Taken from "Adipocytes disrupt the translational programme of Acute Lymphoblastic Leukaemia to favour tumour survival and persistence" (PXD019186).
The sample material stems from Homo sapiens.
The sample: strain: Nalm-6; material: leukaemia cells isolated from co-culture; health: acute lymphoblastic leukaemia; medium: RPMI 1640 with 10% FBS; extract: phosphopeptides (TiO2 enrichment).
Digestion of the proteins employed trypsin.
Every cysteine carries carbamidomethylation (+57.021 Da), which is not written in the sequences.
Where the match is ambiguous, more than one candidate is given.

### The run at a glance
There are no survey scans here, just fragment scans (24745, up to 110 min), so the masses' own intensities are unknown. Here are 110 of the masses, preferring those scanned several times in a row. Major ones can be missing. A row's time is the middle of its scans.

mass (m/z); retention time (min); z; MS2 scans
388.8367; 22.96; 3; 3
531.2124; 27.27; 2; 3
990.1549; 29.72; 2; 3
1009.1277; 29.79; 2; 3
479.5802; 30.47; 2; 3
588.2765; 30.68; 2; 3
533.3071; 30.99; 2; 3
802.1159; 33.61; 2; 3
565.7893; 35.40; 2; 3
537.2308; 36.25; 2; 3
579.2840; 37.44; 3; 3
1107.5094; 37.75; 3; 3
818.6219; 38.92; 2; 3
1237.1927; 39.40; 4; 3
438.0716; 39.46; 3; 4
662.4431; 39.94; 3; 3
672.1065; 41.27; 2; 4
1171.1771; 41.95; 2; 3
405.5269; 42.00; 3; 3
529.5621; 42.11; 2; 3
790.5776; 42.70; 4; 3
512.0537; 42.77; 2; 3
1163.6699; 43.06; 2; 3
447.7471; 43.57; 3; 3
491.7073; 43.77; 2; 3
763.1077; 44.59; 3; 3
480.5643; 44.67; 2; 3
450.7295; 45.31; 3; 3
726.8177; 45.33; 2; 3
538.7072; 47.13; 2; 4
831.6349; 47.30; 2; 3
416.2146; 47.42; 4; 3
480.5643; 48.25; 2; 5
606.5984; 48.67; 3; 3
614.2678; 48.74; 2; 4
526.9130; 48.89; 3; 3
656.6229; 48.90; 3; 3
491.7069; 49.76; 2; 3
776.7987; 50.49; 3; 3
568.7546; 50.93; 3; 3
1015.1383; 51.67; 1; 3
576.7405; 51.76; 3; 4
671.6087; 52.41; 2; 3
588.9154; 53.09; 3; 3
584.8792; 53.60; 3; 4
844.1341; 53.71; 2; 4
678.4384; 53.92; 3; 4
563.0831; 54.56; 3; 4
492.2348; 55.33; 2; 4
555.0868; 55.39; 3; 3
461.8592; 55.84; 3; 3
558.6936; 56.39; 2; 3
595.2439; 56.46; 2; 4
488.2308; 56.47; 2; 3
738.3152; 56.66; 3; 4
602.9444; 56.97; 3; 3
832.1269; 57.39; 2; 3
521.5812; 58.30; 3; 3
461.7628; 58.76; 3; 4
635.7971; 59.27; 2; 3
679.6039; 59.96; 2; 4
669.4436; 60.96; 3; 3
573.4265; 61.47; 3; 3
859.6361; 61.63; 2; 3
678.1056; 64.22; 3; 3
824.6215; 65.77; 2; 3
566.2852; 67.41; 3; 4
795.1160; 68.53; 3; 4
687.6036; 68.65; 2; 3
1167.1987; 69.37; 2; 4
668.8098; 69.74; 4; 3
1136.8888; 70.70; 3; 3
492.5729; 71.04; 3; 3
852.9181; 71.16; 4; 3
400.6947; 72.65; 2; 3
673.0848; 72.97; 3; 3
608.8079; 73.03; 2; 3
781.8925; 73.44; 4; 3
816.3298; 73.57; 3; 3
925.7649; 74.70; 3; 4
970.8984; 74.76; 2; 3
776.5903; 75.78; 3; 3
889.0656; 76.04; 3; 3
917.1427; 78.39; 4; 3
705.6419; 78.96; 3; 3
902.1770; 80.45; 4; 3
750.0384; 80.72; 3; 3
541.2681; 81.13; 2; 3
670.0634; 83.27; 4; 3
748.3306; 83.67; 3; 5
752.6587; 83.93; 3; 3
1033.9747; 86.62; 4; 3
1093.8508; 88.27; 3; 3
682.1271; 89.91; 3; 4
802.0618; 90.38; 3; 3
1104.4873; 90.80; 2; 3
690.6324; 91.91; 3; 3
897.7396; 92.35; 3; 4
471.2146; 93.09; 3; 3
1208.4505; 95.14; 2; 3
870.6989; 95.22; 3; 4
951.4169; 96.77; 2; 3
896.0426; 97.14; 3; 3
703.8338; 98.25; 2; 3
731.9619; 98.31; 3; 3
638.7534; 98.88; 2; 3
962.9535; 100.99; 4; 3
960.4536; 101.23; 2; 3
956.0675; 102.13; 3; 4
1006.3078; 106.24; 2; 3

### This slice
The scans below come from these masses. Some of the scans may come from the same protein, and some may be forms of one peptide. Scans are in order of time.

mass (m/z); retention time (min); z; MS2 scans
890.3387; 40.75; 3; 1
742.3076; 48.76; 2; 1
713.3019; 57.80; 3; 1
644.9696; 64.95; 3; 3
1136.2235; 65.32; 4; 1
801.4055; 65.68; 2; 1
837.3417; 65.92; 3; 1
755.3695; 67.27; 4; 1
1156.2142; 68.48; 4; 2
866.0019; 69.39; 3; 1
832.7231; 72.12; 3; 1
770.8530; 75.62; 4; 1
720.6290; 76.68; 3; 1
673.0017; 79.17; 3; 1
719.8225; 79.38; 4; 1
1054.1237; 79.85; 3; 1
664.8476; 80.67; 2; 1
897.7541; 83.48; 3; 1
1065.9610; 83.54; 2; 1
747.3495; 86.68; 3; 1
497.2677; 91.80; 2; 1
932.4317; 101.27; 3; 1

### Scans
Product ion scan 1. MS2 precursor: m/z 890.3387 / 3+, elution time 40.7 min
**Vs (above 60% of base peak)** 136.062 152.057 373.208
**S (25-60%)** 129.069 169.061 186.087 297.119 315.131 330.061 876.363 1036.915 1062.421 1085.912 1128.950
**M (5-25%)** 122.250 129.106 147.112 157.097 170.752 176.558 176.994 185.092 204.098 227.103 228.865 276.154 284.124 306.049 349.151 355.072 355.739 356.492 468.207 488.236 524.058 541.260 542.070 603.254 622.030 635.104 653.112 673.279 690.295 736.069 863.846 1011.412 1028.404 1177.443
Top hit: EGQPSPADEKGNDS[Phospho]DGEGESDDPEK
Estimated confidence: good
Source protein: Vacuolar protein sorting-associated protein 4B (VPS4B, O75351)
Fragment matches: y1+ at 147.112, internal PS-CO at 157.097, b2-H2O+ at 169.061, internal PS at 185.092, internal GQ at 186.087, internal PE at 227.103, y2+ at 276.154, internal PAD at 284.124, b3-H2O+ at 297.119, b3+ at 315.131, y3+ at 373.208, internal PSPAD at 468.207, y4+ at 488.236, internal PADEK at 541.260, y5+ at 603.254, y6-NH3+ at 673.279, y6+ at 690.295, y8+ at 876.363, y20-H3PO4++ at 1036.915, y10+ at 1062.421, y20++ at 1085.912, y22-H3PO4++ at 1128.950, y11+ at 1177.443

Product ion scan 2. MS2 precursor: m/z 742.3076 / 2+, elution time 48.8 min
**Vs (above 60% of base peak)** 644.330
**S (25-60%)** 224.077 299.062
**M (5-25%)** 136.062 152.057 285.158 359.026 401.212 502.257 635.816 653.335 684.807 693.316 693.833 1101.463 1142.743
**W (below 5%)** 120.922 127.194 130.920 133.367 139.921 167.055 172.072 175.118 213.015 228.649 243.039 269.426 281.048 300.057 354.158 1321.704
Top hit: NGLPGS[Phospho]RPGS[Phospho]PER
Estimated confidence: good
Source protein: Histone acetyltransferase KAT5 (KAT5, Q92993)
Fragment matches: b2+ at 172.072, y1+ at 175.118, b3+ at 285.158, y3+ at 401.212, prec-H3PO4++ at 693.316, y10-H3PO4+ at 1101.463

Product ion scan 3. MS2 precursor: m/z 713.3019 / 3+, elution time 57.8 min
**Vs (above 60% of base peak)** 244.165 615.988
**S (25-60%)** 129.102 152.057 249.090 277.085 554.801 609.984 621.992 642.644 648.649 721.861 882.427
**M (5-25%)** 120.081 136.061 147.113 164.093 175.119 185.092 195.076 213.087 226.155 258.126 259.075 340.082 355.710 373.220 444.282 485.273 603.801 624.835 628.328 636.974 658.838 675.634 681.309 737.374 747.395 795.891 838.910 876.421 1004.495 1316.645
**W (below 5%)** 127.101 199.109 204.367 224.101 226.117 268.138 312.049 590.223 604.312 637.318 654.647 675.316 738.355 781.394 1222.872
Top hit: M[Oxidation]ESSFGS[Phospho]PSKQESSESLPK
Estimated confidence: good
Source protein: Activating transcription factor 7-interacting protein 1 (ATF7IP, Q6VMQ6)
Fragment matches: imm. F at 120.081, y1-H2O+ at 129.102, y1+ at 147.113, b2-CH4SO+ at 213.087, y2-H2O+ at 226.155, y2+ at 244.165, a2+ at 249.090, b2-H2O+ at 259.075, b2+ at 277.085, y4+ at 444.282, y12++ at 658.838, y14-H3PO4++ at 721.861, y7+ at 747.395, y16-H3PO4++ at 838.910, y8+ at 876.421, y17-H3PO4++ at 882.427, y9+ at 1004.495

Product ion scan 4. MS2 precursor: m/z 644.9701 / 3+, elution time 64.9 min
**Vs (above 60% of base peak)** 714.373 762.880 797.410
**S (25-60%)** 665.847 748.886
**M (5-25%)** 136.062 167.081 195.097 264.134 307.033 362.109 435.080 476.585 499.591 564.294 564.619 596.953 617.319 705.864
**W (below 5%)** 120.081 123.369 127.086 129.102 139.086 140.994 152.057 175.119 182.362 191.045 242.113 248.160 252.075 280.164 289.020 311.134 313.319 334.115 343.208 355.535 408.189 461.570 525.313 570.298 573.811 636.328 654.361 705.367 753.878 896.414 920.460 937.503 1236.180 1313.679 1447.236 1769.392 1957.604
Top hit: SGPPS[Phospho]PPSTATSFGGPRPR
Estimated confidence: good
Source protein: Helicase SRCAP (SRCAP, Q6ZRS2)
Fragment matches: imm. F at 120.081, y1+ at 175.119, b3+ at 242.113, internal PPS[Phospho] at 362.109, b5-H3PO4+ at 408.189, y17+++ at 596.953, y12++ at 617.319, y13++ at 665.847, y14-H2O++ at 705.367, y14-NH3++ at 705.864, y14++ at 714.373, y15-H3PO4++ at 748.886, y16-H3PO4++ at 797.410

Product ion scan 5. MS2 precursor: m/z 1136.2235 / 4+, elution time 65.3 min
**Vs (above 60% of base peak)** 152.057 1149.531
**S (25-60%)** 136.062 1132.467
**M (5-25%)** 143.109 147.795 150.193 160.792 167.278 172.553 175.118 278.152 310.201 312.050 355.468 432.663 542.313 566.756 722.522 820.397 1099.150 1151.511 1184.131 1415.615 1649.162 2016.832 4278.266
Top hit: RQSGLYDSQNPPTVNNCAQDRES[Phospho]PDGSYTEEQSQESEMK
Estimated confidence: speculative
Could also be: RQSGLYDSQNPPTVNNCAQDRESPDGSYTEEQSQES[Phospho]EMK, speculative; RQSGLYDSQNPPTVNNCAQDRESPDGSYTEEQS[Phospho]QESEMK, speculative; RQSGLYDSQNPPTVNNCAQDRESPDGS[Phospho]YTEEQSQESEMK, speculative
Too few site-determining ions to place the modification firmly.
Source protein: Formin-binding protein 1 (FNBP1, Q96RU3), if the peptide is right
Fragment matches for the leading candidate: y2+ at 278.152, b5+ at 542.313, b10-NH3++ at 566.756, b7+ at 820.397, b10+ at 1149.531

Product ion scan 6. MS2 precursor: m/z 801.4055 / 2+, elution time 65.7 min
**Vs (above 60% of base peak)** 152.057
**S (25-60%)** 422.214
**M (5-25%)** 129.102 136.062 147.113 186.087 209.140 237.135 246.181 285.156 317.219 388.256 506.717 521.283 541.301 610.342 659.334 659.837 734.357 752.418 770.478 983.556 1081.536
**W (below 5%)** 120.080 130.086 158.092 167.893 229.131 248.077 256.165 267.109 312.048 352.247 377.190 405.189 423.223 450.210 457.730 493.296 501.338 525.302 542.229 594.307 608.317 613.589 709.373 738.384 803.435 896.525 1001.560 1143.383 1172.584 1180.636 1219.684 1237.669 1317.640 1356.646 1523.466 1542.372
Top hit: NAVHVSGS[Phospho]PTALAAVK
Estimated confidence: firm
Source protein: Transcriptional regulator QRICH1 (QRICH1, Q2TAL8)
Fragment matches: y1-H2O+ at 129.102, y1-NH3+ at 130.086, y1+ at 147.113, a2+ at 158.092, b2+ at 186.087, internal VH-CO at 209.140, internal VH at 237.135, y2+ at 246.181, internal ALA at 256.165, b3+ at 285.156, y3+ at 317.219, y4+ at 388.256, b4-NH3+ at 405.189, b4+ at 422.214, y5+ at 501.338, b10-H2O++ at 506.717, b5+ at 521.283, internal PTALAA at 525.302, b13-H3PO4++ at 594.307, b6+ at 608.317, y13-H3PO4++ at 610.342, y13++ at 659.334, b8-H3PO4+ at 734.357, prec-H3PO4++ at 752.418, y8+ at 770.478, y10-H3PO4+ at 896.525, y11-H3PO4+ at 983.556, y11+ at 1081.536, y13-H3PO4+ at 1219.684

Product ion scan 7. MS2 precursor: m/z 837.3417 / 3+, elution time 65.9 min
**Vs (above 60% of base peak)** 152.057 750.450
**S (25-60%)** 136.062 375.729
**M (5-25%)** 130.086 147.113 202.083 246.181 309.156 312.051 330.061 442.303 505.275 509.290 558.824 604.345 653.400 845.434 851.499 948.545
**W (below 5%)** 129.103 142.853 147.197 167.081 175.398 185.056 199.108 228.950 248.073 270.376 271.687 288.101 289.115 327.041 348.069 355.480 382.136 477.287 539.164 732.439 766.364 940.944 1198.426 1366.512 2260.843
Top hit: SNSQS[Phospho]DSHDEEVS[Phospho]PTPPNPVVK
Estimated confidence: tentative
Could also be: SNSQSDS[Phospho]HDEEVS[Phospho]PTPPNPVVK, speculative
Too few site-determining ions to place the modification firmly.
Source protein: cAMP-dependent protein kinase type I-beta regulatory subunit (PRKAR1B, P31321)
Fragment matches for the leading candidate: y1-H2O+ at 129.103, y1-NH3+ at 130.086, y1+ at 147.113, b2-NH3+ at 185.056, internal PT at 199.108, b2+ at 202.083, y2+ at 246.181, b3+ at 289.115, internal PPN at 309.156, y7++ at 375.729, internal HDE at 382.136, y4+ at 442.303, internal PPNPV at 505.275, y10-H3PO4++ at 509.290, y11-H3PO4++ at 558.824, internal PPNPVV at 604.345, y6+ at 653.400, y7+ at 750.450, y8+ at 851.499, y9+ at 948.545, b11-H3PO4+ at 1198.426

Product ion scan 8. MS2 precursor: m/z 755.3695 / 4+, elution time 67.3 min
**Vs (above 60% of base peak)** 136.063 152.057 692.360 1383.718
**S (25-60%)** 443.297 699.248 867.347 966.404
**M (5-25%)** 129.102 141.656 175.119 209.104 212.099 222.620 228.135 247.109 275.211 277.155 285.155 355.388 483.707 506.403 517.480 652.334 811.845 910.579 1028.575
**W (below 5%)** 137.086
Top hit: HAPS[Phospho]PEPAVQGTGVAGVPEESGDAAAIPAKK
Estimated confidence: good
Source protein: Uracil-DNA glycosylase (UNG, P13051)
Fragment matches: y1-H2O+ at 129.102, b2+ at 209.104, internal VQ at 228.135, y2+ at 275.211, internal VQG at 285.155, y4+ at 443.297, b9++ at 483.707, y14++ at 692.360, b6+ at 699.248, b8+ at 867.347, b9+ at 966.404, y11+ at 1028.575, y14+ at 1383.718

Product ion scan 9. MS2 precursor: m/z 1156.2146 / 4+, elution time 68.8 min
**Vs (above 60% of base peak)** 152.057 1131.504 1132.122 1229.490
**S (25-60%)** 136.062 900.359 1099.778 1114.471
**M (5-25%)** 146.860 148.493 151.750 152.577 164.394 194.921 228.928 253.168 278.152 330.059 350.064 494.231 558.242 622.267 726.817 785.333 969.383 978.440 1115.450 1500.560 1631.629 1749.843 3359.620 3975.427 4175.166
Top hit: RQS[Phospho]GLYDSQNPPTVNNCAQDRES[Phospho]PDGSYTEEQSQESEMK
Estimated confidence: speculative
Could also be: RQS[Phospho]GLYDSQNPPTVNNCAQDRESPDGSYTEEQS[Phospho]QESEMK, speculative; RQS[Phospho]GLYDSQNPPTVNNCAQDRESPDGS[Phospho]YTEEQSQESEMK, speculative; RQS[Phospho]GLYDSQNPPTVNNCAQDRESPDGSY[Phospho]TEEQSQESEMK, speculative
Too few site-determining ions to place the modification firmly.
Source protein: Formin-binding protein 1 (FNBP1, Q96RU3), if the peptide is right
Fragment matches for the leading candidate: y2+ at 278.152, y4+ at 494.231, b5+ at 622.267, b6+ at 785.333, b7+ at 900.359, b8-H2O+ at 969.383, b9+ at 1115.450, b10+ at 1229.490

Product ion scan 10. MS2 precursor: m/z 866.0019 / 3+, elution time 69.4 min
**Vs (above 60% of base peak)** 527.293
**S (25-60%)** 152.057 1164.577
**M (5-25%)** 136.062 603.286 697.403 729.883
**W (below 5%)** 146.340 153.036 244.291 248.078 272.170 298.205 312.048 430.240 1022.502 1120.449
Top hit: KSNCLGTDEDSQDS[Phospho]S[Phospho]DGIPSAPR
Estimated confidence: speculative
Could also be: KSNCLGTDEDS[Phospho]QDS[Phospho]SDGIPSAPR, speculative; KSNCLGTDEDS[Phospho]QDSS[Phospho]DGIPSAPR, speculative
Too few site-determining ions to place the modification firmly.
Source protein: Histone acetyltransferase KAT5 (KAT5, Q92993)
Fragment matches for the leading candidate: y2+ at 272.170, y4+ at 430.240, y5+ at 527.293, b5+ at 603.286, y7+ at 697.403, b10+ at 1120.449

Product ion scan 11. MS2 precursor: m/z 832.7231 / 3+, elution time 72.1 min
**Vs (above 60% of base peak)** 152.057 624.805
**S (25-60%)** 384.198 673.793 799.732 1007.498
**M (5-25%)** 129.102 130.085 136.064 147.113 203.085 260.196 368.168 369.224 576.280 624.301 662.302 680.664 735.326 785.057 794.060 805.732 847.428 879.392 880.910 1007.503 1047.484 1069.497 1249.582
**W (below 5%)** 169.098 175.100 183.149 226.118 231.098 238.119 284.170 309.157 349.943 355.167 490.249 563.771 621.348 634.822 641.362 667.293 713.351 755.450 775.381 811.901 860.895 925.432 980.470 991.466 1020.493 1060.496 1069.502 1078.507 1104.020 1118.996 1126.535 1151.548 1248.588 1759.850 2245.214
Top hit: none found

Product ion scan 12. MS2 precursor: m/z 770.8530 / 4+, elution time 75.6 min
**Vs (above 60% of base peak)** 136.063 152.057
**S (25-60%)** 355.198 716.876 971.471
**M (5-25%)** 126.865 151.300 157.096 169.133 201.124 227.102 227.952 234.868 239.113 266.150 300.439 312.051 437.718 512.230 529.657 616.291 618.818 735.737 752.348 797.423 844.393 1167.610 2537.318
Top hit: SLGYHGSSYSPEGVEPVS[Phospho]PVSSPSLTHDK
Estimated confidence: tentative
Source protein: Nuclear receptor corepressor 2 (NCOR2, Q9Y618), if the peptide is right
Fragment matches: b2+ at 201.124, y12-H3PO4++ at 618.818, y14-H3PO4++ at 716.876, y7+ at 797.423, y9+ at 971.471, y11+ at 1167.610

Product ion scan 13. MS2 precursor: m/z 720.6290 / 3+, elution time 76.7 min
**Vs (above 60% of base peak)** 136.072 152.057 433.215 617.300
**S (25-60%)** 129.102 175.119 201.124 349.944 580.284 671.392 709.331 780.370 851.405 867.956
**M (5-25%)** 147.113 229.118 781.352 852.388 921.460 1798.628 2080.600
Top hit: RFPTDYASTS[Phospho]EDEFGSNR as its M+1 isotope
Estimated confidence: tentative
Could also be: RFPTDYAST[Phospho]SEDEFGSNR as its M+1 isotope, speculative; RFPTDYAS[Phospho]TSEDEFGSNR as its M+1 isotope, speculative
Too few site-determining ions to place the modification firmly.
Source protein: Centrosomal protein of 170 kDa (CEP170, Q5SW79)
Fragment matches for the leading candidate: y1+ at 175.119, y4+ at 433.215, y5+ at 580.284, b5+ at 617.300, y6+ at 709.331, b6+ at 780.370, b7+ at 851.405

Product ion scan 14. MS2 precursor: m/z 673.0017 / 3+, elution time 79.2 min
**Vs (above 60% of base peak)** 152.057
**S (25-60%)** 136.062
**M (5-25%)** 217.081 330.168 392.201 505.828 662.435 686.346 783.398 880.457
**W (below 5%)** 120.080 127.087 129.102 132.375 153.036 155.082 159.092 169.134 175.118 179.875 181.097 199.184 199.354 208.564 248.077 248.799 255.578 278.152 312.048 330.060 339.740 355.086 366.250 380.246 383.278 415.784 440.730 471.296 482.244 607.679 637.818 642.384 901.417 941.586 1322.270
Top hit: LLRPLS[Phospho]PVT[Phospho]PPPPNSGSK
Estimated confidence: good
Source protein: Histone-lysine N-methyltransferase SETD5 (SETD5, Q9C0A6)
Fragment matches: y1-H2O+ at 129.102, a2+ at 199.184, b3-NH3+ at 366.250, b7-H3PO4++ at 380.246, b3+ at 383.278, y8++ at 392.201, y9++ at 440.730, y10-H3PO4++ at 482.244, b6-H3PO4+ at 662.435, y7+ at 686.346, y8+ at 783.398, y9+ at 880.457

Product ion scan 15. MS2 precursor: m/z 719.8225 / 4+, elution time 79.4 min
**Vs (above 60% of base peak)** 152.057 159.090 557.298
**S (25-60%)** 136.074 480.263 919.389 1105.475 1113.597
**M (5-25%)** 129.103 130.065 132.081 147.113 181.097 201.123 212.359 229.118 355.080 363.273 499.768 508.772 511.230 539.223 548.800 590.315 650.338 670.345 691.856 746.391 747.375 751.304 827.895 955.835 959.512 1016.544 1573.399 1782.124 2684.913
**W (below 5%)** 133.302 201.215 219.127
Top hit: DASQHPDPAWYQT[Phospho]WPGPGSKPSASTK
Estimated confidence: fair
Could also be: DASQHPDPAWY[Phospho]QTWPGPGSKPSASTK, speculative
Too few site-determining ions to place the modification firmly.
Source protein: Vinexin (SORBS3, O60504)
Fragment matches for the leading candidate: y1-H2O+ at 129.103, imm. Y at 136.074, y1+ at 147.113, imm. W at 159.090, y10++ at 480.263, y11-H2O++ at 499.768, y11++ at 508.772, a5+ at 511.230, b5+ at 539.223, y12++ at 557.298, y6+ at 590.315, y13++ at 650.338, y14-H3PO4++ at 691.856, b7+ at 751.304, b9+ at 919.389, y10+ at 959.512, y11+ at 1016.544, b10+ at 1105.475, y12+ at 1113.597

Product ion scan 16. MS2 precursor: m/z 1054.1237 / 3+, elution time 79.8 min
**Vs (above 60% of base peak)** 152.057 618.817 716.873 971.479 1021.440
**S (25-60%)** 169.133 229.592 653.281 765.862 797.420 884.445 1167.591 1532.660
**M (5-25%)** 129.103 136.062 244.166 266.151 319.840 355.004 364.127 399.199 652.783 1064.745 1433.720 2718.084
Top hit: SLGYHGSSYS[Phospho]PEGVEPVS[Phospho]PVSSPSLTHDK
Estimated confidence: tentative
Could also be: S[Phospho]LGYHGSSYSPEGVEPVS[Phospho]PVSSPSLTHDK, speculative; SLGYHGS[Phospho]SYSPEGVEPVS[Phospho]PVSSPSLTHDK, speculative; SLGYHGSS[Phospho]YSPEGVEPVS[Phospho]PVSSPSLTHDK, speculative
Too few site-determining ions to place the modification firmly.
Source protein: Nuclear receptor corepressor 2 (NCOR2, Q9Y618)
Fragment matches for the leading candidate: y1-H2O+ at 129.103, internal PVS[Phospho] at 364.127, y3+ at 399.199, y12-H3PO4++ at 618.817, b13-H3PO4++ at 652.783, y14-H3PO4++ at 716.873, y14++ at 765.862, y7+ at 797.420, y8+ at 884.445, y9+ at 971.479, b10-H3PO4+ at 1021.440, y11+ at 1167.591, b15-H3PO4+ at 1532.660

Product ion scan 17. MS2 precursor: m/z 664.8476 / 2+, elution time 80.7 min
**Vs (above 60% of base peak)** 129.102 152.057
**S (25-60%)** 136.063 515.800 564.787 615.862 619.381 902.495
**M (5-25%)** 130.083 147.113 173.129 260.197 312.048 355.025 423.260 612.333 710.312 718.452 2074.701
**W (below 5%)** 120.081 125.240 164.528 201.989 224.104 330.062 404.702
Top hit: SIKS[Phospho]DVPVYLK
Estimated confidence: firm
Source protein: Centrosomal protein of 170 kDa (CEP170, Q5SW79)
Fragment matches: y1-H2O+ at 129.102, y1+ at 147.113, a2+ at 173.129, y2+ at 260.197, y3+ at 423.260, y9-H3PO4++ at 515.800, y9++ at 564.787, b6-H3PO4+ at 612.333, prec-H3PO4++ at 615.862, y5+ at 619.381, b6+ at 710.312, y6+ at 718.452, y8-H3PO4+ at 902.495

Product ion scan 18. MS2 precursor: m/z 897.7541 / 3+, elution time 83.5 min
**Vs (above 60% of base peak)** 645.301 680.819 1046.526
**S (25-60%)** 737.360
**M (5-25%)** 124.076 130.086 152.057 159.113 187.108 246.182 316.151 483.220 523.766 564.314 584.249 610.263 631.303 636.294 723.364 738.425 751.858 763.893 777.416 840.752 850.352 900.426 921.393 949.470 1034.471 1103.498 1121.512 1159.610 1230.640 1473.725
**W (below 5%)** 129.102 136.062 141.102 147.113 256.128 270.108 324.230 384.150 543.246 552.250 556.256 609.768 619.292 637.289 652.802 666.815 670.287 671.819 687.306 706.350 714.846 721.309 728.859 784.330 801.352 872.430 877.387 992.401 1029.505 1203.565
Top hit: LCGPRPGPGGGNGGPAGGGHGNPPGGGGSGPK
Estimated confidence: tentative
Source protein: Voltage-gated potassium channel subunit beta-3 (KCNAB3, O43448), if the peptide is right
Fragment matches: y1-H2O+ at 129.102, y1-NH3+ at 130.086, y1+ at 147.113, b12-NH3++ at 552.250, y16-H2O++ at 636.294, y16++ at 645.301, y17-H2O++ at 671.819, y17++ at 680.819, y23++ at 900.426, b10+ at 949.470, b12-NH3+ at 1103.498

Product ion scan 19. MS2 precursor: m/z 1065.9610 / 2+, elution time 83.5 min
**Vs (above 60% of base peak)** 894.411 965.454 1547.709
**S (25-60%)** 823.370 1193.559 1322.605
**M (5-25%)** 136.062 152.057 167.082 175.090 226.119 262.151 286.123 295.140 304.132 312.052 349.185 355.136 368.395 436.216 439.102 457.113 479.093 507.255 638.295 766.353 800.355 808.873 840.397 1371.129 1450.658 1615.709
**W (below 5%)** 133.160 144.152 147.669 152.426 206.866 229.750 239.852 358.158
Top hit: AMTLS[Phospho]PQEEVAAGQMASSSR
Estimated confidence: firm
Source protein: Transforming acidic coiled-coil-containing protein 3 (TACC3, Q9Y6A5)
Fragment matches: a2+ at 175.090, internal PQ at 226.119, y2+ at 262.151, b3-H2O+ at 286.123, b3+ at 304.132, y3+ at 349.185, y4+ at 436.216, y5+ at 507.255, y6+ at 638.295, y7+ at 766.353, y16-H3PO4++ at 808.873, y8+ at 823.370, b8-H3PO4+ at 840.397, y9+ at 894.411, y10+ at 965.454, y12+ at 1193.559, y13+ at 1322.605, y14+ at 1450.658, y15+ at 1547.709

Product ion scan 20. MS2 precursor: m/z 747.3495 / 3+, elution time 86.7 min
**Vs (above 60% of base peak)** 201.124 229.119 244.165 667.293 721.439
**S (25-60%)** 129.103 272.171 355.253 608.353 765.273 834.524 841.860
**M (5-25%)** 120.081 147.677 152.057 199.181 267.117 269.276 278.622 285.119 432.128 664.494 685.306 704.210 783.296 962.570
Top hit: GSRPPLILQSQS[Phospho]LPCSS[Phospho]PR
Estimated confidence: tentative
Could also be: GSRPPLILQS[Phospho]QSLPCSS[Phospho]PR, speculative; GSRPPLILQSQS[Phospho]LPCS[Phospho]SPR, speculative; GSRPPLILQSQSLPCS[Phospho]S[Phospho]PR, speculative
Too few site-determining ions to place the modification firmly.
Source protein: Nipped-B-like protein (NIPBL, Q6KC79)
Fragment matches for the leading candidate: y2+ at 272.171, b6+ at 608.353, y6-H3PO4+ at 685.306, b7+ at 721.439, y6-H2O+ at 765.273, y6+ at 783.296, b8+ at 834.524, b9+ at 962.570

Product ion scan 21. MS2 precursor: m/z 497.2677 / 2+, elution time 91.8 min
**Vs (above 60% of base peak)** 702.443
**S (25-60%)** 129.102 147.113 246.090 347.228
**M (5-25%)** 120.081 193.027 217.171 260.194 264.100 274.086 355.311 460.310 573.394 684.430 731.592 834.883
Top hit: KM[Oxidation]IEESLK
Estimated confidence: fair
Source protein: Centriole and centriolar satellite protein OFD1 (OFD1, O75665), if the peptide is right
Fragment matches: y1-H2O+ at 129.102, y1+ at 147.113, y2+ at 260.194, y3+ at 347.228

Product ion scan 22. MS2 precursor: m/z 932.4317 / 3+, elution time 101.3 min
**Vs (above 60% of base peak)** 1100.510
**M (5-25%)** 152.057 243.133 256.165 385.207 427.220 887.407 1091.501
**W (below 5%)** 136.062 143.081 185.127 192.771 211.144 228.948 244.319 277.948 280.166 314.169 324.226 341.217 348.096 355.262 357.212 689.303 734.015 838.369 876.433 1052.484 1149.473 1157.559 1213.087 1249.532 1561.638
Top hit: AAIELPSLEVLS[Phospho]DQEEDREQCGVK
Estimated confidence: good
Could also be: AAIELPS[Phospho]LEVLSDQEEDREQCGVK, speculative
Too few site-determining ions to place the modification firmly.
Source protein: Eukaryotic translation initiation factor 2-alpha kinase 1 (EIF2AK1, Q9BQI3)
Fragment matches for the leading candidate: b2+ at 143.081, internal AI at 185.127, internal LP at 211.144, internal IE at 243.133, b3+ at 256.165, internal AIE at 314.169, a4+ at 357.212, b4+ at 385.207, internal ELPS at 427.220, y11++ at 689.303, y7+ at 876.433, y15-H3PO4++ at 887.407, y19-H3PO4++ at 1100.510, y10+ at 1249.532, y13-H3PO4+ at 1561.638

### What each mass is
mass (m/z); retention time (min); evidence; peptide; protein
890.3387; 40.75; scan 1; EGQPSPADEKGNDS[Phospho]DGEGESDDPEK; VPS4B
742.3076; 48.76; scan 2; NGLPGS[Phospho]RPGS[Phospho]PER; KAT5
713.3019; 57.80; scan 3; M[Oxidation]ESSFGS[Phospho]PSKQESSESLPK; ATF7IP
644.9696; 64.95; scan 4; SGPPS[Phospho]PPSTATSFGGPRPR; SRCAP
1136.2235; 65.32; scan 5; RQSGLYDSQNPPTVNNCAQDRES[Phospho]PDGSYTEEQSQESEMK (only a guess); FNBP1, if the peptide is right
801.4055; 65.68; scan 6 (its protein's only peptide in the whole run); NAVHVSGS[Phospho]PTALAAVK; QRICH1 (rests on one peptide)
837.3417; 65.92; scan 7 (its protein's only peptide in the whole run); SNSQS[Phospho]DSHDEEVS[Phospho]PTPPNPVVK (site uncertain); PRKAR1B (rests on one peptide)
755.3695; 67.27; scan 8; HAPS[Phospho]PEPAVQGTGVAGVPEESGDAAAIPAKK; UNG
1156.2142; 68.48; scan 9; RQS[Phospho]GLYDSQNPPTVNNCAQDRES[Phospho]PDGSYTEEQSQESEMK (only a guess); FNBP1, if the peptide is right
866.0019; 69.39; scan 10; KSNCLGTDEDSQDS[Phospho]S[Phospho]DGIPSAPR (site uncertain); KAT5
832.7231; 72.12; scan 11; unassigned; -
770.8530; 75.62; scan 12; SLGYHGSSYSPEGVEPVS[Phospho]PVSSPSLTHDK (uncertain); NCOR2, if the peptide is right
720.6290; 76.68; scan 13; RFPTDYASTS[Phospho]EDEFGSNR as its M+1 isotope (site uncertain); CEP170
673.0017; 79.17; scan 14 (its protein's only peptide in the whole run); LLRPLS[Phospho]PVT[Phospho]PPPPNSGSK; SETD5 (rests on one peptide)
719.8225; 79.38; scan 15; DASQHPDPAWYQT[Phospho]WPGPGSKPSASTK (site uncertain); SORBS3
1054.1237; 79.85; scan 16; SLGYHGSSYS[Phospho]PEGVEPVS[Phospho]PVSSPSLTHDK (site uncertain); NCOR2
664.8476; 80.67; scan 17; SIKS[Phospho]DVPVYLK; CEP170
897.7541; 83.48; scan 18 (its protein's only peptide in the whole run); LCGPRPGPGGGNGGPAGGGHGNPPGGGGSGPK (uncertain); KCNAB3, if the peptide is right (rests on one peptide)
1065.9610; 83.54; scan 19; AMTLS[Phospho]PQEEVAAGQMASSSR; TACC3
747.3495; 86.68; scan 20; GSRPPLILQSQS[Phospho]LPCSS[Phospho]PR (site uncertain); NIPBL
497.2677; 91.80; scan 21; KM[Oxidation]IEESLK (uncertain); OFD1, if the peptide is right
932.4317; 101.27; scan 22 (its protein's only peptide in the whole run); AAIELPSLEVLS[Phospho]DQEEDREQCGVK (site uncertain); EIF2AK1 (rests on one peptide)

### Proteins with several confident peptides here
- Scans 2 and 10: 2 peptides of Histone acetyltransferase KAT5 (KAT5, Q92993). These scans cover residues 81-93 and 189-211 of its 513 residues.
- Scans 13 and 17: 2 peptides of Centrosomal protein of 170 kDa (CEP170, Q5SW79). These scans cover residues 356-366 and 1232-1249 of its 1584 residues.